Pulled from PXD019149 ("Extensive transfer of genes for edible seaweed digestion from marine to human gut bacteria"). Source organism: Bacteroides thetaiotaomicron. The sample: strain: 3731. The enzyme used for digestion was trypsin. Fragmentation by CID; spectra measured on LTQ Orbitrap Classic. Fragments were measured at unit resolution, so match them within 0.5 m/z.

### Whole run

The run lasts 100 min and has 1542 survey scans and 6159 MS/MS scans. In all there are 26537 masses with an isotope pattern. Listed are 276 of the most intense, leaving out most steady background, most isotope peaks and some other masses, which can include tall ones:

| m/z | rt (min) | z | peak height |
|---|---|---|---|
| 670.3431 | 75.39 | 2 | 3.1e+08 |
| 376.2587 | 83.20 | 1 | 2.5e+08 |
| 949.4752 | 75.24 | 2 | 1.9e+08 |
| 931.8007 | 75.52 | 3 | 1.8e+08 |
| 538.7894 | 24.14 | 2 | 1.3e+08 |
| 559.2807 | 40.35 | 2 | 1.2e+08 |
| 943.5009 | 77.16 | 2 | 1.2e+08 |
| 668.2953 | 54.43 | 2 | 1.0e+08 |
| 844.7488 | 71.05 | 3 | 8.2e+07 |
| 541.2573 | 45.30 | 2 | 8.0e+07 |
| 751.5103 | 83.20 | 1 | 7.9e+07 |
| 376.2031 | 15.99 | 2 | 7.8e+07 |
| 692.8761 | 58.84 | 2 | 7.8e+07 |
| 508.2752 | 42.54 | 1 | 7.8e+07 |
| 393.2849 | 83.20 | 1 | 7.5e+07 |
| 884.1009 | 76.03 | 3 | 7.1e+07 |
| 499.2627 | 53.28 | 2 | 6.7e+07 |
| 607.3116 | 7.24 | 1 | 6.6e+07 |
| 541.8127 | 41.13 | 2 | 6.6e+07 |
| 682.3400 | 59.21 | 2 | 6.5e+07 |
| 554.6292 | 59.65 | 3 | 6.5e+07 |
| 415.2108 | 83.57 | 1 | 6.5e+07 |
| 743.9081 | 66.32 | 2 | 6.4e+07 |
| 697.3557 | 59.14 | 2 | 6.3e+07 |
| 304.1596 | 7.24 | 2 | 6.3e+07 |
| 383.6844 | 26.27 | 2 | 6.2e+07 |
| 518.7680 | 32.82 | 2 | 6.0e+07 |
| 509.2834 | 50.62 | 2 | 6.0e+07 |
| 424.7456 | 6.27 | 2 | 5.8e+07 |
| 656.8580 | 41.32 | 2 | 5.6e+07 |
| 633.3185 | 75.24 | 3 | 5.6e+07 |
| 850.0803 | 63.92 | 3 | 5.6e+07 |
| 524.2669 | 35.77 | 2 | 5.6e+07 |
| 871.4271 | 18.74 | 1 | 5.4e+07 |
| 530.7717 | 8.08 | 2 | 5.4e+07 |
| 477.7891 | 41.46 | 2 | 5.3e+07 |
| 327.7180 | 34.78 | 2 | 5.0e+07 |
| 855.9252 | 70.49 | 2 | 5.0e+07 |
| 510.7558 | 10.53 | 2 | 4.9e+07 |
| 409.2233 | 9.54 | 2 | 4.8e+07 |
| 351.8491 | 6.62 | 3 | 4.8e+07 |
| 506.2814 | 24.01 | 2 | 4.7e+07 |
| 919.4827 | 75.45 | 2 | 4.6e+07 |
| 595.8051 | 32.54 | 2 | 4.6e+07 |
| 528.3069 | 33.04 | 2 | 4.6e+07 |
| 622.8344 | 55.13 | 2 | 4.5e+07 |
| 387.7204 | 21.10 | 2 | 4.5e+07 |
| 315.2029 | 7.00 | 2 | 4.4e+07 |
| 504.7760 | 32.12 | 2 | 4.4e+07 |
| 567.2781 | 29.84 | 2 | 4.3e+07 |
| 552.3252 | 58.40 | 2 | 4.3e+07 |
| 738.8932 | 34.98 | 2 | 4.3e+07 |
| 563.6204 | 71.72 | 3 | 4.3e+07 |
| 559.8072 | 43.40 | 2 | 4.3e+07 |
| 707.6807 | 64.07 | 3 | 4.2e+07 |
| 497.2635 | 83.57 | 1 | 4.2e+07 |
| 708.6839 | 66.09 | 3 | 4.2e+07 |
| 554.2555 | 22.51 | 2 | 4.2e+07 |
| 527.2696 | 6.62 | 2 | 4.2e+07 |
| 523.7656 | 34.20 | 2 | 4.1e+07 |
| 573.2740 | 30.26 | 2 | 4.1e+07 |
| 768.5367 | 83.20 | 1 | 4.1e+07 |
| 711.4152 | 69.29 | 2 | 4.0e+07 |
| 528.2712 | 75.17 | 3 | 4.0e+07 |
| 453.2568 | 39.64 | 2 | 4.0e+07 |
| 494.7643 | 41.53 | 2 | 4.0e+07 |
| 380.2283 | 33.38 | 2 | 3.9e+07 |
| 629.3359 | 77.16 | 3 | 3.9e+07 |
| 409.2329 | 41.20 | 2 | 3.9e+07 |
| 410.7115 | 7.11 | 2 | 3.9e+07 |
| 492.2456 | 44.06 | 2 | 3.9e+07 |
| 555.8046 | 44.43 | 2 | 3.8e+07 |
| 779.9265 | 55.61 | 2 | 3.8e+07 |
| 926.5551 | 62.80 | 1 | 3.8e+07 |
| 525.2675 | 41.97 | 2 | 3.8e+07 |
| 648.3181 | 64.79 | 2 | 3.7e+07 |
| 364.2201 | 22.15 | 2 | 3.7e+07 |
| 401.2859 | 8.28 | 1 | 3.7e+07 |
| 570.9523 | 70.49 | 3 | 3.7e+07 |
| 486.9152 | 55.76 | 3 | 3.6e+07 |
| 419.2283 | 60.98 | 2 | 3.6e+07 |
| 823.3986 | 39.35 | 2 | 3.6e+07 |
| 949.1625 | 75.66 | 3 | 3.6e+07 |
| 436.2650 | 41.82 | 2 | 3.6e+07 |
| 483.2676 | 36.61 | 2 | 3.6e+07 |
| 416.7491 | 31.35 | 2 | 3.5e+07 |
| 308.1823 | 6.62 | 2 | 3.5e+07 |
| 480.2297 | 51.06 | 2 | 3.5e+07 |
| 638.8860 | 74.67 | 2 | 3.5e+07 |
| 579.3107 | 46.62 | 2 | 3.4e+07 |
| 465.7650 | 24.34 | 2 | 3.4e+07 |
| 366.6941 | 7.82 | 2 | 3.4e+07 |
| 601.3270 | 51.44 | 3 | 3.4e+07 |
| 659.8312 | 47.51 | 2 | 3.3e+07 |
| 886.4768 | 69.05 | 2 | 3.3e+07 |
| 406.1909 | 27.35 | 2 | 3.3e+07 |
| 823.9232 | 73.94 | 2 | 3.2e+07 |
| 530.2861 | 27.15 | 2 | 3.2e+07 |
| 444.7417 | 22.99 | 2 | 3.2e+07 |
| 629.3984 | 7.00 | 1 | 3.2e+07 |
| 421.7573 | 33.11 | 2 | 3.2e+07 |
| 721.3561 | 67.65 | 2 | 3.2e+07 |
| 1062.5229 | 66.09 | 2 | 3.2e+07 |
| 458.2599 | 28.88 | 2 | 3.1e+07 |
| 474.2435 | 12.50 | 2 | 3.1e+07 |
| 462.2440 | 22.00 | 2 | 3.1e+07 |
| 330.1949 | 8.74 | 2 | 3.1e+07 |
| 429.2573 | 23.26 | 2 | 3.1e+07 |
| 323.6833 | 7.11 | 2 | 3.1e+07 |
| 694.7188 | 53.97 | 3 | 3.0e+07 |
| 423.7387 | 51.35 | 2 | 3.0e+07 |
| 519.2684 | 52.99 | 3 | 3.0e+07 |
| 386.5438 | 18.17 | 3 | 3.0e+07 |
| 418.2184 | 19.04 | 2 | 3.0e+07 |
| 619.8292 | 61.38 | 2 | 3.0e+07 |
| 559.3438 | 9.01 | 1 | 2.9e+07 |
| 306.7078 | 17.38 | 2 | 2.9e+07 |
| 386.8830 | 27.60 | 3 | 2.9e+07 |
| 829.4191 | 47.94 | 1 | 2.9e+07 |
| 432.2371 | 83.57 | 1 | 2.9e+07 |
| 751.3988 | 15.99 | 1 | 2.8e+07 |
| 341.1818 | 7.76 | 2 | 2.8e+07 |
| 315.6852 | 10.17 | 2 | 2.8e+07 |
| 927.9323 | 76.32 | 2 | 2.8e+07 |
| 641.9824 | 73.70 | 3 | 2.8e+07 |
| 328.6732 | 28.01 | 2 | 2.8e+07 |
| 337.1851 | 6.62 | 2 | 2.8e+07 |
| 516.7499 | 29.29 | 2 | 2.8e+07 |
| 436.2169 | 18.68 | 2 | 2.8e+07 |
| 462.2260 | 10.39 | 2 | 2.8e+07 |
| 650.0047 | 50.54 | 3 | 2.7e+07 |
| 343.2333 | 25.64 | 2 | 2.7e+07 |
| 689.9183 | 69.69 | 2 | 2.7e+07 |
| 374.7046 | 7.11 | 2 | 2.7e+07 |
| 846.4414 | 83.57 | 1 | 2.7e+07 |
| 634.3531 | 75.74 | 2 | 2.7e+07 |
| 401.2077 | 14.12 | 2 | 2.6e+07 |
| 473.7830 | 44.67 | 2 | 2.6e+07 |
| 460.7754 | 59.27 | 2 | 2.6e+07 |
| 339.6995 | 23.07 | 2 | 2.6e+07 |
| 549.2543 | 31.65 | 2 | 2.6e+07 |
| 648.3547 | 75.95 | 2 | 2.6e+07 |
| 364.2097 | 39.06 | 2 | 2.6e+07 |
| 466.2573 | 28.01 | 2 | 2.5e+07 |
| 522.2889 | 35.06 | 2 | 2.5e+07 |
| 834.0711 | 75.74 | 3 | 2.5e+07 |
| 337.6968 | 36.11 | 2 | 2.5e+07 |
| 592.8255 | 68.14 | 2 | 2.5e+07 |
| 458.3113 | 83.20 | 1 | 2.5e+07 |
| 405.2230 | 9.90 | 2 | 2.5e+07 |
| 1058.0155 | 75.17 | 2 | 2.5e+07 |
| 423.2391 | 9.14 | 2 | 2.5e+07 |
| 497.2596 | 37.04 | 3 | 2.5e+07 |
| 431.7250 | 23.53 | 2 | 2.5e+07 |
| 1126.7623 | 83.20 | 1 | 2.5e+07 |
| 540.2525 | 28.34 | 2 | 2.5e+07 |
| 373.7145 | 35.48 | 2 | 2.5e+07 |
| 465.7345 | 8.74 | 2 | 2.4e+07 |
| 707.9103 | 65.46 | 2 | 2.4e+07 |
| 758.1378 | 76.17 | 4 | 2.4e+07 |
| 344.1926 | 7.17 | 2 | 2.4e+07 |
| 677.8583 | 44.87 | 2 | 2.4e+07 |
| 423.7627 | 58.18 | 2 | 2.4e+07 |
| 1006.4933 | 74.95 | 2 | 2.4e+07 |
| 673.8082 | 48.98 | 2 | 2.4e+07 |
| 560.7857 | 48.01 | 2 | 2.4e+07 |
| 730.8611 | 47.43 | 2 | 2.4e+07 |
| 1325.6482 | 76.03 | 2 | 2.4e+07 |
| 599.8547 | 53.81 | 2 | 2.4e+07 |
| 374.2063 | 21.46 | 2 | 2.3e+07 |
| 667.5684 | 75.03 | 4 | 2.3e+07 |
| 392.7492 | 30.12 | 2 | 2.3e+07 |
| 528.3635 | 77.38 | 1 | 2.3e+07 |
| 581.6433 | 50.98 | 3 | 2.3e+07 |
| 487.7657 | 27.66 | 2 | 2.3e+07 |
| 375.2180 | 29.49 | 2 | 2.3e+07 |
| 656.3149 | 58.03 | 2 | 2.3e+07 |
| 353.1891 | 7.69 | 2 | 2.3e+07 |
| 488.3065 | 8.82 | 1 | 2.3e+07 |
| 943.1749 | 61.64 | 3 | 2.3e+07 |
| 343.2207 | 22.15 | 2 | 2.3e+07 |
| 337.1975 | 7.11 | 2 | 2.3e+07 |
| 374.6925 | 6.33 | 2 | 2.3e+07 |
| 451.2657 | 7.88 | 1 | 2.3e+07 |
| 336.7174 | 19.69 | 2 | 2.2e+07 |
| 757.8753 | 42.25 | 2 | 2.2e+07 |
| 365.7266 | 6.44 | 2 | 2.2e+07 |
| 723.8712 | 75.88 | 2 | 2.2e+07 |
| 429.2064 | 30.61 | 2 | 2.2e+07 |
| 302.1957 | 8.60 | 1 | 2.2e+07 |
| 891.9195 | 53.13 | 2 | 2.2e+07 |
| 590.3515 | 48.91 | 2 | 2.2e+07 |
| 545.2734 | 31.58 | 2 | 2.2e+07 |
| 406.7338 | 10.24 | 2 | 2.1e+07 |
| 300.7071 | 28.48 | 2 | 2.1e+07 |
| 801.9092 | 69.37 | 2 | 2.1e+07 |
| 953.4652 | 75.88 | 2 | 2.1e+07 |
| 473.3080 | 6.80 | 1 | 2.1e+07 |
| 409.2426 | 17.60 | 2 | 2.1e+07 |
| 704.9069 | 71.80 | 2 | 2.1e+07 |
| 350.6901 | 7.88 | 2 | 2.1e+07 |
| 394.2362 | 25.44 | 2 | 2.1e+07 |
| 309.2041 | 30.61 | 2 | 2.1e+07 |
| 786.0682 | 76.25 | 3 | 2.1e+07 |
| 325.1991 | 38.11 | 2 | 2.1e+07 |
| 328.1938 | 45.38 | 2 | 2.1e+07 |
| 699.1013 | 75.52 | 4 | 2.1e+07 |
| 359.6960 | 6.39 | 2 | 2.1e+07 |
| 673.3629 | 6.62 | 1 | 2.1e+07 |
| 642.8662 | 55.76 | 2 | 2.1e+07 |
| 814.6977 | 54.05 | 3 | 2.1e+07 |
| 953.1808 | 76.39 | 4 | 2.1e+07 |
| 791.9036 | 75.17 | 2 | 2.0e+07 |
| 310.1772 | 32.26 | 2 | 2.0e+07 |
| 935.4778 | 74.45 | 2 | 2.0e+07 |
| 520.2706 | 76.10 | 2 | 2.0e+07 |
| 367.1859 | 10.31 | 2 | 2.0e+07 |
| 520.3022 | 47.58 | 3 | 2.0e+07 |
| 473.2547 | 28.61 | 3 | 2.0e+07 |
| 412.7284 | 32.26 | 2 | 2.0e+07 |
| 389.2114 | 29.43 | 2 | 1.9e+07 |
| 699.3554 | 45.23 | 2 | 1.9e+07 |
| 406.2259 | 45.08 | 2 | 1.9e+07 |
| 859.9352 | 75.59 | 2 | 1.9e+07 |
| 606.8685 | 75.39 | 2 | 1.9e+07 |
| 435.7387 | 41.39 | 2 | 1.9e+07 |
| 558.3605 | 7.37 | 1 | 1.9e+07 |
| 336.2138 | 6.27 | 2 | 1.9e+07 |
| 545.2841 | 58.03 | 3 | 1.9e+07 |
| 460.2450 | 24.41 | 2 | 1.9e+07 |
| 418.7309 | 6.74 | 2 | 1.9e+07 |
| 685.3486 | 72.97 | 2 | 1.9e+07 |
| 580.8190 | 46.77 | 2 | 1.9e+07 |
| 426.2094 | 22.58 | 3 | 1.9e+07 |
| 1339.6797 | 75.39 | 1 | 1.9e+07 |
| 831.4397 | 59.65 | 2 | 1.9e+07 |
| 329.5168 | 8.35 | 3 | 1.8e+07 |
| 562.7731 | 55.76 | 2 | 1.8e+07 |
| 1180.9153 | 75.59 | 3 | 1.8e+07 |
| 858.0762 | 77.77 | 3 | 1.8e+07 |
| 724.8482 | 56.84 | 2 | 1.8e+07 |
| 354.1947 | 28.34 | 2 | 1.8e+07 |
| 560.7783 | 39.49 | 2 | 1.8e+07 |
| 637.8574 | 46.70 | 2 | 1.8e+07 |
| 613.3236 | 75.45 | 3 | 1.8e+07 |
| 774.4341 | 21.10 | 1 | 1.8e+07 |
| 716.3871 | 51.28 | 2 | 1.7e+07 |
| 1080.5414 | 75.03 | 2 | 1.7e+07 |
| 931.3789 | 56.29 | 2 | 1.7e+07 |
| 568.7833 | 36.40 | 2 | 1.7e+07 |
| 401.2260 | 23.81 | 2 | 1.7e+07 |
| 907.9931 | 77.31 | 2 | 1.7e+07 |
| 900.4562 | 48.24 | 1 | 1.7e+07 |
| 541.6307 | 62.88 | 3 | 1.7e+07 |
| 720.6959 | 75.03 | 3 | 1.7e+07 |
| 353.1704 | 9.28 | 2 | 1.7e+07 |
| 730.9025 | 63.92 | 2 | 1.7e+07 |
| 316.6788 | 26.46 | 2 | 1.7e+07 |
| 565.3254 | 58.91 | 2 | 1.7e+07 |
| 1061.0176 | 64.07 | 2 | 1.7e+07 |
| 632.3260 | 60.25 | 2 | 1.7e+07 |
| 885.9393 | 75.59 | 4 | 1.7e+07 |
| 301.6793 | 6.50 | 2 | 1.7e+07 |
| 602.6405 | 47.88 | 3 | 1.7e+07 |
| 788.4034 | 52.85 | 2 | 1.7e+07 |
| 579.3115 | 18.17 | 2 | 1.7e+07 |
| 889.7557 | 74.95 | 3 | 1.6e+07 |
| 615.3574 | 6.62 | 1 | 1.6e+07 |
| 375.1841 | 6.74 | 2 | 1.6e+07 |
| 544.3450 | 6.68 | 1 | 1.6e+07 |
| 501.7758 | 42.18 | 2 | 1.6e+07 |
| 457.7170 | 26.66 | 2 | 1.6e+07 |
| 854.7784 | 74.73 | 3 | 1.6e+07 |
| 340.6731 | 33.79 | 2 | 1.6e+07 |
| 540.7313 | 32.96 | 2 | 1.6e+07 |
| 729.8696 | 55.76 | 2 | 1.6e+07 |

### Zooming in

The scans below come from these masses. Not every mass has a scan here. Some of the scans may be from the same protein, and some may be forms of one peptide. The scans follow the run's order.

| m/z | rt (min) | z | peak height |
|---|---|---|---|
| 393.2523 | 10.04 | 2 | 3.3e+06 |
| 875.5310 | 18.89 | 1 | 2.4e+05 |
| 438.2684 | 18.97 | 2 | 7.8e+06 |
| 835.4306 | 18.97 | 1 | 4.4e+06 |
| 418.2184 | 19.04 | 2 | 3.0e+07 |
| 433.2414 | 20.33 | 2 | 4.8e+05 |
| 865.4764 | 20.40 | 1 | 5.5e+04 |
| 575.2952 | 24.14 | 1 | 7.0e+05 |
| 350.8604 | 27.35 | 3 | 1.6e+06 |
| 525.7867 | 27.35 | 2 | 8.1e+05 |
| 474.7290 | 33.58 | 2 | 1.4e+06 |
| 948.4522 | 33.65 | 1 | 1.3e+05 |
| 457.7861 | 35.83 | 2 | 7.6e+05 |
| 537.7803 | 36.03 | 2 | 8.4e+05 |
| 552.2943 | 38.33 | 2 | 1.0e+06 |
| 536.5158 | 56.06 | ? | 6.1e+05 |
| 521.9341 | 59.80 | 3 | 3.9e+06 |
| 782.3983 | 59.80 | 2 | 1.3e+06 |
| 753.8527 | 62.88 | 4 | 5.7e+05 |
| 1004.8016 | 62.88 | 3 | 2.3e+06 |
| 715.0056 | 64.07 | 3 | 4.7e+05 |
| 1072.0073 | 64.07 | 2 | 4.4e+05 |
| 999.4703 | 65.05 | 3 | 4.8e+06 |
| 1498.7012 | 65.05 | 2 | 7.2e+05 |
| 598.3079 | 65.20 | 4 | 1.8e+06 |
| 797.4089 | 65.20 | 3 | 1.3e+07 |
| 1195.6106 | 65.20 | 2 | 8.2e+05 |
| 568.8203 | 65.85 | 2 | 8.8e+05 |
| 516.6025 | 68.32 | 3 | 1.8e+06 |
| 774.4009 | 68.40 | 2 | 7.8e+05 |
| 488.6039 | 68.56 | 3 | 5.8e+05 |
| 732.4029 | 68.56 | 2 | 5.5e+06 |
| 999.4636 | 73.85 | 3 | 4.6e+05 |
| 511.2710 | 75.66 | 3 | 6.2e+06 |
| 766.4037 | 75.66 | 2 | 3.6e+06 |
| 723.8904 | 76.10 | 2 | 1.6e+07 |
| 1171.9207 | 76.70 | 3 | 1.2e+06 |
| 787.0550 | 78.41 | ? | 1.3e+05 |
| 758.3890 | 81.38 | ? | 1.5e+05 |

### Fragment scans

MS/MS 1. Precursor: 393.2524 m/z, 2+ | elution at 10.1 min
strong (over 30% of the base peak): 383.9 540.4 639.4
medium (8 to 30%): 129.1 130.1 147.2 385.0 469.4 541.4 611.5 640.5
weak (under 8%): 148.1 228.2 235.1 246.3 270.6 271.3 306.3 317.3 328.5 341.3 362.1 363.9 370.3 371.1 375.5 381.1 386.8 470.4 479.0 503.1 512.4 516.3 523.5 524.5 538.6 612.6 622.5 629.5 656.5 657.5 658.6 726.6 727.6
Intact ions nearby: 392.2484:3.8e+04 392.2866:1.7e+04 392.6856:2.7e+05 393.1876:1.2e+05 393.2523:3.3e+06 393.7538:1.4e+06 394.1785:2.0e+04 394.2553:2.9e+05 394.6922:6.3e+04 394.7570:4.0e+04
Peptide call: RIAQAVK (99%)
Annotated peaks: b6 639.4, precursor-H2O++ 383.9, b5 540.4, b6 M+1 640.5, y1 147.2, b5 M+1 541.4, b4 469.4, a6 or y6-H2O 611.5, a1 or y1-H2O 129.1, y2 246.3, a5 512.4, y6 629.5, b4 M+1 470.4, y3 317.3, b6-NH3 622.5

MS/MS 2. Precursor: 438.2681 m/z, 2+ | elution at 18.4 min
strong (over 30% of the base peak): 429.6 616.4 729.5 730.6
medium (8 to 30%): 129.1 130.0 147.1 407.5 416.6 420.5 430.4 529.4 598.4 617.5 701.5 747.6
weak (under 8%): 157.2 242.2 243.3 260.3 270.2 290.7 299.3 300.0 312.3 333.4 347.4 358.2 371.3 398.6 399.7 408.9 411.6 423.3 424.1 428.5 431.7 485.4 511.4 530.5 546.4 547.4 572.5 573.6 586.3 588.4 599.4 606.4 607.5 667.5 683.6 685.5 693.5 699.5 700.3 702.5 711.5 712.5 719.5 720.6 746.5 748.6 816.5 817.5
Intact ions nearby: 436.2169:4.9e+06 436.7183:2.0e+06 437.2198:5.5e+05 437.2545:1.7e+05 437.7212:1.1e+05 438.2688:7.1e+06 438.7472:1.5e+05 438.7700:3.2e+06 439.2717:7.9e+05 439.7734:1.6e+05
Peptide call: RITGTSLK (99%)
Annotated peaks: b7 729.5, precursor-H2O++ 429.6, b6 616.4, b7 M+1 730.6, y7-H2O or a7 701.5, y1 147.1, b6-H2O 598.4, b6 M+1 617.5, a1 or y1-H2O 129.1, b5 529.4, b7-H2O 711.5, y2 260.3, y7 719.5, y6 606.4, y3 347.4, b5-H2O 511.4, b5 M+1 530.5, y7 M+1 720.6, y6 M+1 607.5

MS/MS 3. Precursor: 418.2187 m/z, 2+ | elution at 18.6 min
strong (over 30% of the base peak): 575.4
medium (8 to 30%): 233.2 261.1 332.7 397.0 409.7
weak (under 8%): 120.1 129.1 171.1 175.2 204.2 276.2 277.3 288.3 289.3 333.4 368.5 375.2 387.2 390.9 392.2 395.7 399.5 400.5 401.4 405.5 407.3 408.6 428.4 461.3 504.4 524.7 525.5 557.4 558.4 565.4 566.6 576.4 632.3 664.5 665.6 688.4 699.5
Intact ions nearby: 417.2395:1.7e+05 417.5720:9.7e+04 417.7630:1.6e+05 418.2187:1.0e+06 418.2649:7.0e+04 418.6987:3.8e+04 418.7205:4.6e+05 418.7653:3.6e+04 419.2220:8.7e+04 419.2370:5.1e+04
Peptide call: FLNEQGK (99%)
Annotated peaks: y5 575.4, a2 233.2, b2 261.1, y6 688.4, y5-NH3 558.4, y4 461.3, y5 M+1 576.4, y5-H2O 557.4, b3 375.2, y2 204.2

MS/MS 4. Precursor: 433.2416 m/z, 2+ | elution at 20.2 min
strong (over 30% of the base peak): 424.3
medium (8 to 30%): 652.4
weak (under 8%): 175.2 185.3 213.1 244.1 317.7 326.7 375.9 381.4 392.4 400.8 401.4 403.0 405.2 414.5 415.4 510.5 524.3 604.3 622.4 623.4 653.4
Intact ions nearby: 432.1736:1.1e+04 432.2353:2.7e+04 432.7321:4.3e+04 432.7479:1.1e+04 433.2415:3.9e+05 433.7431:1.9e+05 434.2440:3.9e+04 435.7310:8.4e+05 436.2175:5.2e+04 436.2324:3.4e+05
Peptide call: ELLEHPK (98%)
Annotated peaks: precursor-H2O++ 424.3, y5 623.4

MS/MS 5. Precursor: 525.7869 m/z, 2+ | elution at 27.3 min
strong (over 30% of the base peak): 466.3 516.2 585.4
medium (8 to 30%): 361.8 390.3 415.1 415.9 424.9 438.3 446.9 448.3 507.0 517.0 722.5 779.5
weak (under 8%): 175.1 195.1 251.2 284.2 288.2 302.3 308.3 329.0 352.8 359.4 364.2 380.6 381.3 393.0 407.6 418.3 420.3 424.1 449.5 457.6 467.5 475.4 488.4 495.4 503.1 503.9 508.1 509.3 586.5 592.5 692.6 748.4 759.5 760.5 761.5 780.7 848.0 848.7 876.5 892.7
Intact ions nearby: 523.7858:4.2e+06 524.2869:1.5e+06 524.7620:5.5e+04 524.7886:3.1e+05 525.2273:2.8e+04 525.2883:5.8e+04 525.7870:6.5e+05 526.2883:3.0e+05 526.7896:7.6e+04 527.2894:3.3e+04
Peptide call: TGLGHPEALR (99%)
Annotated peaks: y5 585.4, b5 466.3, b5-H2O 448.3, y7 779.5, y8++ 446.9, y6 722.5, y6++ 361.8, y7++ 390.3, y9++ 475.4, y3 359.4, b9 876.5, y7-H2O 761.5, y5 M+1 586.5, b7 692.6, y7-H2O++ 381.3, y6-H2O++ 352.8, y4 488.4, y1 175.1, b5 M+1 467.5, b5-H2O M+1 449.5, y7 M+1 780.7

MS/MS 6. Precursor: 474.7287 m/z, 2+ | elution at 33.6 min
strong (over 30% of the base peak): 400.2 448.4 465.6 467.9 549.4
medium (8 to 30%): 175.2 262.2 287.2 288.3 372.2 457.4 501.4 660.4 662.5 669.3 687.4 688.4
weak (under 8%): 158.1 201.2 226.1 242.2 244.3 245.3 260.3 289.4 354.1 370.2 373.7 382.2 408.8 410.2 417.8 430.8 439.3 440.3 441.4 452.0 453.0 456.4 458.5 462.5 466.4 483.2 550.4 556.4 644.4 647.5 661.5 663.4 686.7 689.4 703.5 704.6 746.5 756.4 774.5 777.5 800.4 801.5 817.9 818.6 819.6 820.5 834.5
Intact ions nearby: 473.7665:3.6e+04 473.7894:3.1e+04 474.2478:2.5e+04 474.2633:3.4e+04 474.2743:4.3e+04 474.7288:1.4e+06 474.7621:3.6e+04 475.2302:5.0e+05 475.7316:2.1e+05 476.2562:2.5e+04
Peptide call: GGGDITWSR (99%)
Annotated peaks: y4 549.4, precursor-H2O++ 465.6, b5 400.2, y3 448.4, y5 662.5, y2 262.2, b6 501.4, b4 287.2, a5 372.2, y1 175.2, b7 687.4, b7-H2O 669.3, b5-H2O 382.2, y7++ 417.8, b6-H2O 483.2, y6 777.5, y7 834.5, b8 774.5, y4 M+1 550.4, y5 M+1 663.4

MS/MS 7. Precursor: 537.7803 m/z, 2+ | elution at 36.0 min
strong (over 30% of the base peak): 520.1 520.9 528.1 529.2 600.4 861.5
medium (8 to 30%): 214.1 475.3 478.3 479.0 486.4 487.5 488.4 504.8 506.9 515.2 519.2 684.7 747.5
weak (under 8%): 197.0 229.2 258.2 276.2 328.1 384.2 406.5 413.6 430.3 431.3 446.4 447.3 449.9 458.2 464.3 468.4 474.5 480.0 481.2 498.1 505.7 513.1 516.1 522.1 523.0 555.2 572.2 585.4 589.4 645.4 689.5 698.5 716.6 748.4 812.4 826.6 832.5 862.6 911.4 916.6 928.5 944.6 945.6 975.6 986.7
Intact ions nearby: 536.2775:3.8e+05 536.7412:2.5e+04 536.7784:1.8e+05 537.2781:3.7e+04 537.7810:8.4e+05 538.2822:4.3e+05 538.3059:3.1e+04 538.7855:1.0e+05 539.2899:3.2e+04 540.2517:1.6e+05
Peptide call: VNNFNPIEK (99%)
Annotated peaks: precursor-H2O++ 529.2, y7 861.5, y5 600.4, y6 747.5, y4 486.4, b4 475.3, y8++ 488.4, b2 214.1, y4 M+1 487.5, b5 589.4, b5-NH3 572.2, b8 928.5, b4-NH3 458.2, b8-NH3 911.4, y7 M+1 862.6, a4 447.3, b3 328.1, y8 975.6, y2 276.2, y2-H2O 258.2, y6 M+1 748.4, y4-H2O 468.4

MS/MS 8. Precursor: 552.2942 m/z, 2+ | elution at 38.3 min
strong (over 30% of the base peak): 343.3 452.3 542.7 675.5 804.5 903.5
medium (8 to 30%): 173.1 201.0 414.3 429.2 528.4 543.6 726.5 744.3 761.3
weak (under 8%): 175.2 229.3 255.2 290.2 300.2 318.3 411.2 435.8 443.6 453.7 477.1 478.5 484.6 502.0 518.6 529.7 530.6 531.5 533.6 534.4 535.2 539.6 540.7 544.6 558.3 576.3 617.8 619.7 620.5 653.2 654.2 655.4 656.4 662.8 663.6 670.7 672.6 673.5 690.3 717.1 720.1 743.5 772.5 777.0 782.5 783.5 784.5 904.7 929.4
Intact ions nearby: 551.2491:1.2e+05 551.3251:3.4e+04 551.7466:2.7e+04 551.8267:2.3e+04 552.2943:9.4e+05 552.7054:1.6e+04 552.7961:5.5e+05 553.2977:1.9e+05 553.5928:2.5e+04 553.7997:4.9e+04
Peptide call: TVVEFNAPAR (99%)
Annotated peaks: y8 903.5, y7 804.5, y8++ 452.3, y3 343.3, y6 675.5, y5 528.4, b2 201.0, y4 414.3, b7 761.3, a2 173.1, b7-NH3 744.3, b4 429.2, b7-H2O 743.5, b5 576.3, b6 690.3, b3 300.2, b6-NH3 673.5, b5-H2O 558.3, y2-NH3 229.3, y8 M+1 904.7, y1 175.2

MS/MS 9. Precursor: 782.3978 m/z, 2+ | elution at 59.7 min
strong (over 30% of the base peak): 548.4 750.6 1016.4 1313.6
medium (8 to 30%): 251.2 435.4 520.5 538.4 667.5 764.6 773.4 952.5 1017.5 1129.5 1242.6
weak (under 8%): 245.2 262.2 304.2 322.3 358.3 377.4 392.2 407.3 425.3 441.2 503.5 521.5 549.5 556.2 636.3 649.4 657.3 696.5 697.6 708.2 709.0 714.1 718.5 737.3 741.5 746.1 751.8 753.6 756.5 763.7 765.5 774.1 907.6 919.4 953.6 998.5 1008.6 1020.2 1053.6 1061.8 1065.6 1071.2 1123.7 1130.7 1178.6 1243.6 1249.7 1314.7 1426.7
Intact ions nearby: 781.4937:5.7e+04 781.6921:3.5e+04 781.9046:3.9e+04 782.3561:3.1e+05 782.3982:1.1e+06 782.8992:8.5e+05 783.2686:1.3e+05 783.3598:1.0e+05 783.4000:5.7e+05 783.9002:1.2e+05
Peptide call: HLALLPYVTDM[+15.9949]M[+15.9949]K (99%)
Annotated peaks: y8 1016.4, b5 548.4, y11 1313.6, y9 1129.5, precursor-H2O++ 773.4, y10 1242.6, y4-H2O 538.4, b4 435.4, y8 M+1 1017.5, b2 251.2, a5 520.5, y5 657.3, b10 1123.7, b3-H2O 304.2, b8 907.6, y3 441.2, y11 M+1 1314.7, b3 322.3, b5 M+1 549.5, a4 407.3, y8-H2O 998.5, y10 M+1 1243.6, y12 1426.7, b9 1008.6, y4 556.2, y12++ 714.1, y7 919.4

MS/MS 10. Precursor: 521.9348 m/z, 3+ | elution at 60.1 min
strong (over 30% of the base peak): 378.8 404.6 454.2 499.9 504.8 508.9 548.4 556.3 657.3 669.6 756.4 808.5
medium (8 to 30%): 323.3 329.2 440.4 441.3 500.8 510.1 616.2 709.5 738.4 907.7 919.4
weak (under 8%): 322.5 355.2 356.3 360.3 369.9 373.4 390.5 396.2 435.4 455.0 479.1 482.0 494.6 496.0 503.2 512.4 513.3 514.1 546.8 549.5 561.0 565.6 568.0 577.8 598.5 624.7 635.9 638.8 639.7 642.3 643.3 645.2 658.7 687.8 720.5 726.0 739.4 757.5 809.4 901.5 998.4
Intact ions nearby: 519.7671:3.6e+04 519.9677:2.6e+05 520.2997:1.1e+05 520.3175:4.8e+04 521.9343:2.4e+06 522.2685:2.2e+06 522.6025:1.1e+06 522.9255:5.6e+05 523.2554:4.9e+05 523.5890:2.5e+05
The same neutral mass as scan 9, at another charge and at about the same time. The peaks in common include that scan's b4, b5, b8, y3, y4, y5 and y7.
Peptide call: HLALLPYVTDM[+15.9949]M[+15.9949]K (99%)
Annotated peaks: y5 657.3, y8++ 508.9, b5 548.4, b7 808.5, b8++ 454.2, b9++ 504.8, y4 556.3, y6++ 378.8, b7++ 404.6, y6 756.4, y5++ 329.2, b6++ 323.3, b8 907.7, y6-H2O 738.4, y3 441.3, b12++ 709.5, y7 919.4, b4 435.4, b5 M+1 549.5, b7 M+1 809.4, y6 M+1 757.5, b11++ 635.9

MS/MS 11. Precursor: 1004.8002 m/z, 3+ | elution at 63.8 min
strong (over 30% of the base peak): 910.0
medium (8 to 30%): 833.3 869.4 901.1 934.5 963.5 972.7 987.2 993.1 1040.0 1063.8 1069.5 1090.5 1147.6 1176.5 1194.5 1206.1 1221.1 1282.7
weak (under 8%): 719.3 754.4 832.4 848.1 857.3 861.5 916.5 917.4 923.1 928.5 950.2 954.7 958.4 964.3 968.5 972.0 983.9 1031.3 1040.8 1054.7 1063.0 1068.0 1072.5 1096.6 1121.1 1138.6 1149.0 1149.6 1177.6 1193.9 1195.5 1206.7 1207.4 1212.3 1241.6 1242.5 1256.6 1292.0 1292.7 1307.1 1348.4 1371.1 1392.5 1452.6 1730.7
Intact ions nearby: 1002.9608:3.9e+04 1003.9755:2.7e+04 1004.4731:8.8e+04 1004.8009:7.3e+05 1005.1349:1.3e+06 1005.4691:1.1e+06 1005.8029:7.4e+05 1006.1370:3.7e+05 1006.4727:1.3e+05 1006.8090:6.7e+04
Peptide call: ATVQTAFNTPYPGPN[+0.9840]GIGGVTVDGNSSDM[+15.9949]K (85%)
Annotated peaks: y19++ 910.0, b11 1194.5, y21++ 1040.0, y24++ 1221.1, y22++ 1090.5, y8 869.4, y10 1069.5, y23++ 1147.6, b11-H2O 1176.5, b20++ 972.7, b8 or y17++ 833.3, y19-H2O++ 901.1, b20-H2O++ 963.5, b22-H2O++ 1063.8, y13 1282.7, b9 934.5, y26++ 1307.1, y9 968.5, y25++ 1256.6, b19++ 923.1, y7 754.4, b7 719.3, b11 M+1 1195.5, y27++ 1371.1, y15 1452.6, y18++ 861.5, b9-H2O 916.5, b17 1730.7

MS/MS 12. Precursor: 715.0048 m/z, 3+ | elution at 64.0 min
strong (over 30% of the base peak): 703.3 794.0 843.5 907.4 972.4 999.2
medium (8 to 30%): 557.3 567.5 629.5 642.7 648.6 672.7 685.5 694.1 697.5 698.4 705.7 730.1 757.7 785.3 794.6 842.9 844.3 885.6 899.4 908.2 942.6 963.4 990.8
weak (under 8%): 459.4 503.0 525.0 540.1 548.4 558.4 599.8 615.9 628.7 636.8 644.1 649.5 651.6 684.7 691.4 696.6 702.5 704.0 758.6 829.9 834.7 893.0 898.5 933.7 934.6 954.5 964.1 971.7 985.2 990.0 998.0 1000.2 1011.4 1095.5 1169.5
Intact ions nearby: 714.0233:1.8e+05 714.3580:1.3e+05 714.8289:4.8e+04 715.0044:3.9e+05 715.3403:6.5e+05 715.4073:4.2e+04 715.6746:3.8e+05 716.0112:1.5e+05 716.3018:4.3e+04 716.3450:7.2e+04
Peptide call: AEEQVQDMAAYQQAVQALK and a sodium ion in place of a proton (+21.982 Da), position not fixed by the fragments (90%)
Annotated peaks: y17++ 972.4, b18++ 999.2, y17-H2O++ 963.4, y13++ 730.1, y7 757.7, b17++ 942.6, b12++ 694.1, b6 685.5, y6 629.5, b5 557.3, y8 885.6, b15++ 842.9, b10 1095.5, y4 459.4, y7 M+1 758.6, y9++ 525.0, b10++ 548.4

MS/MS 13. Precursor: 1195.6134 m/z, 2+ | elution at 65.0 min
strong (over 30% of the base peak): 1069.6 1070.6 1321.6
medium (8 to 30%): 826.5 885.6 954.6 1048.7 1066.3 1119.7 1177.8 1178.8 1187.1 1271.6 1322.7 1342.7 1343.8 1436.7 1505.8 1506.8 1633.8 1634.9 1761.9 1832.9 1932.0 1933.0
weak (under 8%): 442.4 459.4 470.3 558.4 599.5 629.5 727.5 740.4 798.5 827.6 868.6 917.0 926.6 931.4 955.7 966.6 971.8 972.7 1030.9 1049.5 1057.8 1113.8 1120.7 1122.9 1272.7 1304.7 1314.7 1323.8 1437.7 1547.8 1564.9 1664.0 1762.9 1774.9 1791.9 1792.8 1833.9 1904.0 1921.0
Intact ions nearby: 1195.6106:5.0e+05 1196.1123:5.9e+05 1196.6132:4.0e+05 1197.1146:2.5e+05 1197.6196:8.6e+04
Relative to scan 12, the neutral mass is about 247.22 Da heavier. The peaks in common include scan 12's y4, y6 and y8. Moved by the same mass, divided by the ion's charge: that scan's b10 to 1342.7 (b12 here), b17++ to 1066.3 (b19++ here).
Peptide call: LRAEEQVQDMAAYQQAVQALK (99%)
Annotated peaks: b9 1069.6, y12 1321.6, b9 M+1 1070.6, y12 M+1 1322.7, b13 1505.8, b17 1932.0, b12 1342.7, b11 1271.6, b17 M+1 1933.0, b14 1633.8, y9 1048.7, b8 954.6, b13 M+1 1506.8, b19++ 1066.3, b7 826.5, y10 1119.7, b16 1832.9, b15 1761.9, b12 M+1 1343.8, b14 M+1 1634.9, y13 1436.7, y8 885.6, b11 M+1 1272.7, a7 798.5, b6 727.5, b5 599.5, b8 M+1 955.7, y9 M+1 1049.5, b16 M+1 1833.9, b15 M+1 1762.9, y8-NH3 868.6, y4 459.4, y14 1564.9, y16 1791.9, y10 M+1 1120.7, b4 470.3, y16-NH3 1774.9, y6 629.5, y15 1664.0, y12-NH3 1304.7, y14-NH3 1547.8, y5 558.4, y17 1921.0, a12 1314.7, b16++ 917.0, y13 M+1 1437.7, y7-NH3 740.4, b7 M+1 827.6, a8 926.6, y16 M+1 1792.8

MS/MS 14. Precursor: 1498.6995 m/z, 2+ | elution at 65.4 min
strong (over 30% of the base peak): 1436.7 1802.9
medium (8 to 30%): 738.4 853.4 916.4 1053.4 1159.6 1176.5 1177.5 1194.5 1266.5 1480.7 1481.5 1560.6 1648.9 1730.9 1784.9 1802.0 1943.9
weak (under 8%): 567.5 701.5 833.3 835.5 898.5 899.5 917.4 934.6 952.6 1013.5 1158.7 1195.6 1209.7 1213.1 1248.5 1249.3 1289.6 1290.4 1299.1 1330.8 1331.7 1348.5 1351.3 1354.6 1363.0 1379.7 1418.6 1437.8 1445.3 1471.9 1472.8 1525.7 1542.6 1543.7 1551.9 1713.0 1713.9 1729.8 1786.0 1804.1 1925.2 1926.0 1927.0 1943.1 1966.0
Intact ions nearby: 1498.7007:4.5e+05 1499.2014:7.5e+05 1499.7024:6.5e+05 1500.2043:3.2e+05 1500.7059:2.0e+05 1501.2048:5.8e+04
Against scan 11, the neutral mass is about 15.99 Da lighter. Recurring here: scan 11's b9, b11 and b17. Moved by the same mass: that scan's y7 to 738.4, y8 to 853.4, y9 to 952.6, y10 to 1053.4, y13 to 1266.5.
Peptide call: ATVQTAFNTPYPGPN[+0.9840]GIGGVTVDGNSSDMK (99%)
Annotated peaks: y19 1802.9, y15 1436.7, b11-H2O 1176.5, y13 1266.5, b11 1194.5, b15 1560.6, y8 853.4, y10 1053.4, y7 738.4, y19-H2O 1784.9, b17 1730.9, b20 1943.9, b9-H2O 916.4, y17 1648.9, b9 934.6, b17-H2O 1713.0, b9-H2O M+1 917.4, y16 1551.9, y12 1209.7, y14 1379.7, b20-H2O 1926.0, y19 M+1 1804.1, y26++ 1299.1, y20 1966.0, y24++ 1213.1, y19-H2O M+1 1786.0, y15 M+1 1437.8, y9 952.6, b13-H2O 1330.8, b7-H2O 701.5, b11 M+1 1195.6, b10-H2O 1013.5

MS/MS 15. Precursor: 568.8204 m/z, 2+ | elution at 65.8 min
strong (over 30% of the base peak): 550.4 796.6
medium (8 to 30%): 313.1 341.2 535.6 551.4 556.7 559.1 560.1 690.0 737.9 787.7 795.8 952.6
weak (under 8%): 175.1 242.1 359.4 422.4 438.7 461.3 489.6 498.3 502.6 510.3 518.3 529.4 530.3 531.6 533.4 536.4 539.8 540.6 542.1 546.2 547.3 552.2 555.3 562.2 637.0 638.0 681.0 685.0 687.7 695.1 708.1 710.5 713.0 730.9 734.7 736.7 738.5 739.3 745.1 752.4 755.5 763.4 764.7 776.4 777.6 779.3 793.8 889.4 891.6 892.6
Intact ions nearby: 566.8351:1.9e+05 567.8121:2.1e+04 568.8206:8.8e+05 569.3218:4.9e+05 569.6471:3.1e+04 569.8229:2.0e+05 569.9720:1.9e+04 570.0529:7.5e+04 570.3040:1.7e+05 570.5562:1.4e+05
Peptide call: ALGVPFEYLK (99%)
Annotated peaks: y6 796.6, precursor-H2O++ 560.1, y8 952.6, b4 341.2, a4 313.1

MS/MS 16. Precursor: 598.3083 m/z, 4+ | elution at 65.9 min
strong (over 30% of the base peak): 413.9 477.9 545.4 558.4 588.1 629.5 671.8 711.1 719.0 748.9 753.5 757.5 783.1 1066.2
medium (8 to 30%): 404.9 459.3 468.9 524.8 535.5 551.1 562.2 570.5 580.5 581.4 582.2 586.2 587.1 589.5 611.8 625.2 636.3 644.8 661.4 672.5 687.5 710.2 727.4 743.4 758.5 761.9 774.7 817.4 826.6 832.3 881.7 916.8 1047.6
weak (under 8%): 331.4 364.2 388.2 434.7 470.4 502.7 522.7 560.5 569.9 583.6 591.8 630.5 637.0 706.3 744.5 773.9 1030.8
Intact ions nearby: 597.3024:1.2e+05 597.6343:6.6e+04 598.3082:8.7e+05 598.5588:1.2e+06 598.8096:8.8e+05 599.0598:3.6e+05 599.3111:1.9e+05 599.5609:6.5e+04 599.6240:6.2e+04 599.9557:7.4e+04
Same neutral mass as scan 13, in a different charge state. The peaks in common include scan 13's b4, b6, b7, b19++, y4, y5 and y6.
Peptide call: LRAEEQVQDMAAYQQAVQALK (99%)
Annotated peaks: y14++ 783.1, b19++ 1066.2, b12++ 671.8, y5 558.4, b13++ 753.5, b8++ 477.9, b7++ 413.9, y6 629.5, y7 757.5, y13++ 719.0, b9++ 535.5, b15++ 881.7, b11++ 636.3, b6 727.4, b14++ 817.4, y4 459.3, y12++ 661.4, b7 826.6, y7 M+1 758.5, y14-H2O++ 773.9, y6 M+1 630.5, b6++ 364.2, y10++ 560.5, b10-H2O++ 591.8, b4 470.4, y3 331.4

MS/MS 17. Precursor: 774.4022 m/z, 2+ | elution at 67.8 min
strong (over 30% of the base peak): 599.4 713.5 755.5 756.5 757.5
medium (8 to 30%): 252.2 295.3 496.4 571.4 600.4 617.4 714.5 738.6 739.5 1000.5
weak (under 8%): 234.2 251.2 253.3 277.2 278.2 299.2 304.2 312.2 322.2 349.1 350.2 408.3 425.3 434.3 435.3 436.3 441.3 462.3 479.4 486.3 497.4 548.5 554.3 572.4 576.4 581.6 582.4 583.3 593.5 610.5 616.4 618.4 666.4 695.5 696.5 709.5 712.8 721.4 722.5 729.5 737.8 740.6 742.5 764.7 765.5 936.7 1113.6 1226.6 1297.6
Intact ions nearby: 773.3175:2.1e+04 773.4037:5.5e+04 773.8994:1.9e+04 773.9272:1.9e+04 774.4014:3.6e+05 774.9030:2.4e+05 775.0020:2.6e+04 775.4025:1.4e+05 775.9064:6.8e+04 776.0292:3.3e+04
Relative to scan 9, the neutral mass is about 15.99 Da lighter. The peaks in common include that scan's b2, b3 and b4. Moved by the same mass: scan 9's y3 to 425.3, y8 to 1000.5, y9 to 1113.6, y10 to 1226.6, y11 to 1297.6.
Peptide call: HLALLPYVTDM[+15.9949]MK (75%) / HLALLPYVTDMM[+15.9949]K (15%)
These differ only in where the modification sits.
Annotated peaks (best match): y8 1000.5, a6 617.4, y2 278.2, y11 1297.6, b2 251.2, precursor-H2O++ 765.5, y9 1113.6, y3 425.3, b3-H2O 304.2, b4 435.3, y10 1226.6, b3 322.2

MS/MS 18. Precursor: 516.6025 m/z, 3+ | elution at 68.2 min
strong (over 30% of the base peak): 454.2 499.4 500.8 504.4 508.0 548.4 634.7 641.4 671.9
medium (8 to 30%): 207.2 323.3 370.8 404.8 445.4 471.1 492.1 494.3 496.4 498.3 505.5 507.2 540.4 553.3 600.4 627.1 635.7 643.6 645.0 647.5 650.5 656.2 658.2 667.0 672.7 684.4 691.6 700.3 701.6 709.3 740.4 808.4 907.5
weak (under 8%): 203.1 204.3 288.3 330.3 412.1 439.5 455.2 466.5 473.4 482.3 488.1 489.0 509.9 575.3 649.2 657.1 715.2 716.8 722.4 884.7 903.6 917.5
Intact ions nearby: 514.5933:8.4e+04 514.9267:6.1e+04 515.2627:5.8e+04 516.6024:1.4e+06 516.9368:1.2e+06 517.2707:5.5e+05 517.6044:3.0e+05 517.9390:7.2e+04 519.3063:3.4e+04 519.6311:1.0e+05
Relative to scan 9, the neutral mass is about 16.00 Da lighter. Recurring here: scan 9's b5 and b8. Shifted by that mass: that scan's y4 to 540.4, y5 to 641.4, y7 to 903.6.
Peptide call: HLALLPYVTDM[+15.9949]MK (80%) / HLALLPYVTDMM[+15.9949]K (15%)
These differ only in where the modification sits.
Annotated peaks (best match): y8++ 500.8, b5 548.4, y5 641.4, b8++ 454.2, b12++ 701.6, b7 808.4, y4 540.4, y6 740.4, y6++ 370.8, b7++ 404.8, b6++ 323.3, b8 907.5, b8-H2O++ 445.4, b11-H2O++ 627.1, b10-H2O++ 553.3, y6-H2O 722.4, y7 903.6

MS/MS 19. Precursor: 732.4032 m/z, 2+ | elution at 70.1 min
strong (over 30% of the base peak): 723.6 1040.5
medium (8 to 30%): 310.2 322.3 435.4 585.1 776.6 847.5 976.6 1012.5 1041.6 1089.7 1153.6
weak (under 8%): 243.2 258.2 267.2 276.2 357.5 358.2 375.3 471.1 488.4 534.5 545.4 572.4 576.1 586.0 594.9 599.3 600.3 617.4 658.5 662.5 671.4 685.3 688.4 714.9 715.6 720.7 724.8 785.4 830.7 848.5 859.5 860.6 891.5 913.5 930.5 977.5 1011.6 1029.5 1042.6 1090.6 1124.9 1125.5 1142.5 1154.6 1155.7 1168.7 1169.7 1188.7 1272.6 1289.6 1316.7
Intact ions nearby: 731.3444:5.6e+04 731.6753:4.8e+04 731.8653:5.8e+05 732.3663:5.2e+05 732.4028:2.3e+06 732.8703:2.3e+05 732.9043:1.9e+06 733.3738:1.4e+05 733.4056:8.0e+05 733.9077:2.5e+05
Peptide call: QFVLEANQVIFR (99%)
Annotated peaks: precursor-H2O++ 723.6, y7 847.5, y8 976.6, y3 435.4, y9 1089.7, y2 322.3, y6 776.6, b9-NH3 1012.5, y4 534.5, y10 1188.7, b10 1142.5, b10-NH3 1125.5, b3 375.3, b8-NH3 913.5, b9 1029.5, y9++ 545.4, b5-NH3 600.3, y5 662.5, b5 617.4, b2 276.2, b8 930.5, b3-NH3 358.2, b6 688.4, y8 M+1 977.5, y9 M+1 1090.6, y7 M+1 848.5

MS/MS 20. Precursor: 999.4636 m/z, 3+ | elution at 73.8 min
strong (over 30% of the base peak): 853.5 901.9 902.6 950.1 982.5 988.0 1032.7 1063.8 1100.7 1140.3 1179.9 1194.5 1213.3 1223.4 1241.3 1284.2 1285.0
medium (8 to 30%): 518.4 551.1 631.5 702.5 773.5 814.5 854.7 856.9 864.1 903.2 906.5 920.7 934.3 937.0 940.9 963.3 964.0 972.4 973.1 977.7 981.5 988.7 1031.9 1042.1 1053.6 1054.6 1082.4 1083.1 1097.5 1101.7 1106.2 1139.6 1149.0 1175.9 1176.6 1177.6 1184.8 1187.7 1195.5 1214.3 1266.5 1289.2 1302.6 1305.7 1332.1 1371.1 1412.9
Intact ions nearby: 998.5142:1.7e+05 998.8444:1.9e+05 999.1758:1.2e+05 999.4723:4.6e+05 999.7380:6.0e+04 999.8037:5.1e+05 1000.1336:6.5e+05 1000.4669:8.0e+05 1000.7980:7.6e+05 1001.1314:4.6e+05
Same neutral mass as scan 14, at another charge, but 8 min later. Recurring here: scan 14's b11, y10, y13 and y24++.
Peptide call: ATVQTAFNTPYPGPN[+0.9840]GIGGVTVDGNSSDMK (75%)
Annotated peaks: y19++ 901.9, b11 1194.5, b22-H2O++ 1063.8, y8 or y18++ 853.5, y24++ 1213.3, b11 M+1 1195.5, y21++ 1031.9, y10 1053.6, y22++ 1082.4, y23++ 1139.6, b11-H2O 1176.6, b9 or y9-H2O 934.3, b20++ 972.4, y28++ 1412.9, y13 1266.5, b27++ 1302.6

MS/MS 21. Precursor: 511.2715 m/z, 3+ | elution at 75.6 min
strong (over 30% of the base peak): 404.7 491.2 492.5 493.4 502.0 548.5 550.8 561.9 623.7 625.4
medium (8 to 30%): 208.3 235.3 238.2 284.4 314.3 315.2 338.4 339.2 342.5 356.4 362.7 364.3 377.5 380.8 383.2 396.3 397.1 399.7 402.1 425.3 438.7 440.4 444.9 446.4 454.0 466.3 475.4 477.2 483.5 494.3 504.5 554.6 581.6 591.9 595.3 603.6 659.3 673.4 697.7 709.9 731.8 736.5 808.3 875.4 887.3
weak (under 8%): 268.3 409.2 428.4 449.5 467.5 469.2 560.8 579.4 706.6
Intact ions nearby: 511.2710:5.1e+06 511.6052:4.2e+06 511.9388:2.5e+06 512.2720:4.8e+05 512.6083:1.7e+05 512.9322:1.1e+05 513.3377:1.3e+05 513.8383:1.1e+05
Relative to scan 9, this peptide measures about 31.99 Da lighter. Recurring here: that scan's b5. Shifted by that mass: that scan's y3 to 409.2, y5 to 625.4, y7 to 887.3.
Peptide call: HLALLPYVTDMMK (95%)
Annotated peaks: y8++ 492.5, b7++ 404.7, y5 625.4, b5 548.5, y7 887.3, y6++ 362.7, y3 409.2

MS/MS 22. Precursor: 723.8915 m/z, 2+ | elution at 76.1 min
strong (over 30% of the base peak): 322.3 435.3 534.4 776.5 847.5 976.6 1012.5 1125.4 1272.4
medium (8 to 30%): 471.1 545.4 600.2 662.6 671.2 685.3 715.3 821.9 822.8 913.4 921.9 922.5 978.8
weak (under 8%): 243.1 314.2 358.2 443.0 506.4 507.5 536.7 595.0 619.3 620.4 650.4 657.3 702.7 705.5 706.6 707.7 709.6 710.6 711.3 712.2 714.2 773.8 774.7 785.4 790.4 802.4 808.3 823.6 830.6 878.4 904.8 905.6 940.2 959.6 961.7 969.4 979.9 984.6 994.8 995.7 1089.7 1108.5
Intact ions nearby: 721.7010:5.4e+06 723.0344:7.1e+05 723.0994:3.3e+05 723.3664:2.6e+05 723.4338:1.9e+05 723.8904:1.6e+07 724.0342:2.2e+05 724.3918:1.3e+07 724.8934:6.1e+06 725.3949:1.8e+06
Against scan 19, this peptide measures about 17.02 Da lighter. The peaks in common include that scan's y3, y4, y5, y6, y7, y8, y9 and y9++. Shifted by that mass: that scan's b3 to 358.2, b5 to 600.2, b6 to 671.2, b8 to 913.4, b9 to 1012.5.
Peptide call: [-17.0265]-QFVLEANQVIFR (99%)
Annotated peaks: b10 1125.4, b9 1012.5, y7 847.5, y2 322.3, y3 435.3, b11 1272.4, y8 976.6, y6 776.5, y4 534.4, b8 913.4, b5 600.2, y9++ 545.4, b6 671.2, b4 471.1, y5 662.6, b3 358.2, y10++ 595.0, y7-NH3 830.6, y9 1089.7, b7 785.4, b10-NH3 1108.5, a9 984.6, y8-NH3 959.6

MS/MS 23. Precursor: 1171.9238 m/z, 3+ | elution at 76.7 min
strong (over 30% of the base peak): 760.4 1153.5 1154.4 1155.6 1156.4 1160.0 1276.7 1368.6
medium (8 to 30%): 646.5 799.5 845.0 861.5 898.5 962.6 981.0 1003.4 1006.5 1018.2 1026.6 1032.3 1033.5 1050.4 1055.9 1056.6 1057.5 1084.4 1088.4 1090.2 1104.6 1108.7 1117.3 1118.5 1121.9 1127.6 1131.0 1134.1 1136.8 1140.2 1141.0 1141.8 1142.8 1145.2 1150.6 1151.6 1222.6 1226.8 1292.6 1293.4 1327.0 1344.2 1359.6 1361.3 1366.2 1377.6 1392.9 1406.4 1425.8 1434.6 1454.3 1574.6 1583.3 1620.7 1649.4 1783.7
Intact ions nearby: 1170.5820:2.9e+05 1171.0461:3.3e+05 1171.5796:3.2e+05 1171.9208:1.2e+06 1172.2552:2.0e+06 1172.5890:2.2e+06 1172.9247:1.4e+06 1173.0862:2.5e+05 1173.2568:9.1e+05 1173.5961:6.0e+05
Peptide call: FFIDTANLEQIQEAYDLGVLDGVTTNPSLMAK (90%)
Annotated peaks: b25-H2O++ 1368.6, b23++ 1276.7, y7 760.4, b20++ 1141.0, a10 1151.6, y9 962.6, y6 646.5, b26++ 1434.6, b25++ 1377.6, b29++ 1583.3, y11 1118.5, b26-H2O++ 1425.8, y8 861.5, b15 1783.7, b17++ 1006.5, b11 1292.6, b14 1620.7

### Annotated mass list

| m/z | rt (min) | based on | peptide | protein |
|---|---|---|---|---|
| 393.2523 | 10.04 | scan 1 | RIAQAVK | rpsR |
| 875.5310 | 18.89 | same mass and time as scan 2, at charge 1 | RITGTSLK | rpsR |
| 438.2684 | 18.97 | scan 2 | RITGTSLK | rpsR |
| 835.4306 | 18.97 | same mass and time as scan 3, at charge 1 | FLNEQGK | rpsR |
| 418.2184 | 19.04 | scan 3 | FLNEQGK | rpsR |
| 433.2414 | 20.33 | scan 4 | ELLEHPK | Addiction module toxin, Txe/YoeB family (A0A139L1B5) |
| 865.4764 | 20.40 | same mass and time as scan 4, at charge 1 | ELLEHPK | Addiction module toxin, Txe/YoeB family (A0A139L1B5) |
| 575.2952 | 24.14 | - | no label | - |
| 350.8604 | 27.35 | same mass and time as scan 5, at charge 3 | TGLGHPEALR | Addiction module toxin, Txe/YoeB family (A0A139L1B5) |
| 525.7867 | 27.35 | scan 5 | TGLGHPEALR | Addiction module toxin, Txe/YoeB family (A0A139L1B5) |
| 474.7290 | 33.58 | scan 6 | GGGDITWSR | Addiction module toxin, Txe/YoeB family (A0A139L1B5) |
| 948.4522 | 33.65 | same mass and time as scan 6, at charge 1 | GGGDITWSR | Addiction module toxin, Txe/YoeB family (A0A139L1B5) |
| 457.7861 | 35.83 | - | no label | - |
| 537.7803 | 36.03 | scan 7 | VNNFNPIEK | Helix-turn-helix transcriptional regulator (A0A0P0EZM2) |
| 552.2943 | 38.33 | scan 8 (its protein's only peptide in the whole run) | TVVEFNAPAR | DUF4747 family protein (A0AAP3SE77) (rests on one peptide) |
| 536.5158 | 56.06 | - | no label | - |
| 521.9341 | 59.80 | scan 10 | HLALLPYVTDM[+15.9949]M[+15.9949]K | rpsR |
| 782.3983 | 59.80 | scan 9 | HLALLPYVTDM[+15.9949]M[+15.9949]K | rpsR |
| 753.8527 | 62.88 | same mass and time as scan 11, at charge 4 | ATVQTAFNTPYPGPN[+0.9840]GIGGVTVDGNSSDM[+15.9949]K | DUF4251 domain-containing protein (A0A0P0FC02) |
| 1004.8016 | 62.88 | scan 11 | ATVQTAFNTPYPGPN[+0.9840]GIGGVTVDGNSSDM[+15.9949]K | DUF4251 domain-containing protein (A0A0P0FC02) |
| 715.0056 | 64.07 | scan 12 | AEEQVQDMAAYQQAVQALK + a sodium ion in place of a proton (+21.982 Da) (site open) | DUF4251 domain-containing protein (A0A0P0FC02) |
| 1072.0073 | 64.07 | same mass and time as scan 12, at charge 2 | AEEQVQDMAAYQQAVQALK plus a sodium ion in place of a proton (+21.982 Da), site not determined | DUF4251 domain-containing protein (A0A0P0FC02) |
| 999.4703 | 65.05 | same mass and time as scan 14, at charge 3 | ATVQTAFNTPYPGPN[+0.9840]GIGGVTVDGNSSDMK | DUF4251 domain-containing protein (A0A0P0FC02) |
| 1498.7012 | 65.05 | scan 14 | ATVQTAFNTPYPGPN[+0.9840]GIGGVTVDGNSSDMK | DUF4251 domain-containing protein (A0A0P0FC02) |
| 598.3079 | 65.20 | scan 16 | LRAEEQVQDMAAYQQAVQALK | DUF4251 domain-containing protein (A0A0P0FC02) |
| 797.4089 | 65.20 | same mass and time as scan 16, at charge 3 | LRAEEQVQDMAAYQQAVQALK | DUF4251 domain-containing protein (A0A0P0FC02) |
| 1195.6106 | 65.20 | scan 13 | LRAEEQVQDMAAYQQAVQALK | DUF4251 domain-containing protein (A0A0P0FC02) |
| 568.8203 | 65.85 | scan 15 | ALGVPFEYLK | Helix-turn-helix transcriptional regulator (A0A0P0EZM2) |
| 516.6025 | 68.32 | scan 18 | HLALLPYVTDM[+15.9949]MK (site uncertain) | rpsR |
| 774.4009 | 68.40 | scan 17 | HLALLPYVTDM[+15.9949]MK (site uncertain) | rpsR |
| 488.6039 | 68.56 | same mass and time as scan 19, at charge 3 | QFVLEANQVIFR | DUF4251 domain-containing protein (A0A0P0FC02) |
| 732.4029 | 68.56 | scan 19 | QFVLEANQVIFR | DUF4251 domain-containing protein (A0A0P0FC02) |
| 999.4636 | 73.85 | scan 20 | ATVQTAFNTPYPGPN[+0.9840]GIGGVTVDGNSSDMK (uncertain) | DUF4251 domain-containing protein (A0A0P0FC02), if the peptide is right |
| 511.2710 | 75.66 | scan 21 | HLALLPYVTDMMK | rpsR |
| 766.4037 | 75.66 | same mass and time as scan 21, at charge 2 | HLALLPYVTDMMK | rpsR |
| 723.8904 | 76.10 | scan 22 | [-17.0265]-QFVLEANQVIFR | DUF4251 domain-containing protein (A0A0P0FC02) |
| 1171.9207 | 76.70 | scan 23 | FFIDTANLEQIQEAYDLGVLDGVTTNPSLMAK | tal |
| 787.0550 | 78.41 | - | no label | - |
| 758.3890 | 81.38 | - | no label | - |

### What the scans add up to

- Scans 1, 2, 3, 9, 10, 17, 18 and 21: 4 peptides of Small ribosomal subunit protein bS18 (rpsR, Q8A5S6). These scans cover residues 46-52, 57-64, 68-74 and 78-90 of its 90 residues.
- Scans 4, 5 and 6: 3 peptides of Addiction module toxin, Txe/YoeB family (BatF92_48000, A0A139L1B5). These scans cover residues 35-60 of its 91 residues.
- Scans 7 and 15: 2 peptides of Helix-turn-helix transcriptional regulator (KHY35_10930, A0A0P0EZM2). These scans cover residues 62-71 and 119-127 of its 159 residues.
- Scans 11, 12, 13, 14, 16, 19 and 22: 4 peptides of DUF4251 domain-containing protein (BatF92_14120, A0A0P0FC02). These scans cover residues 44-64, 67-78 and 99-128 of its 196 residues. Scan 20 may belong here too.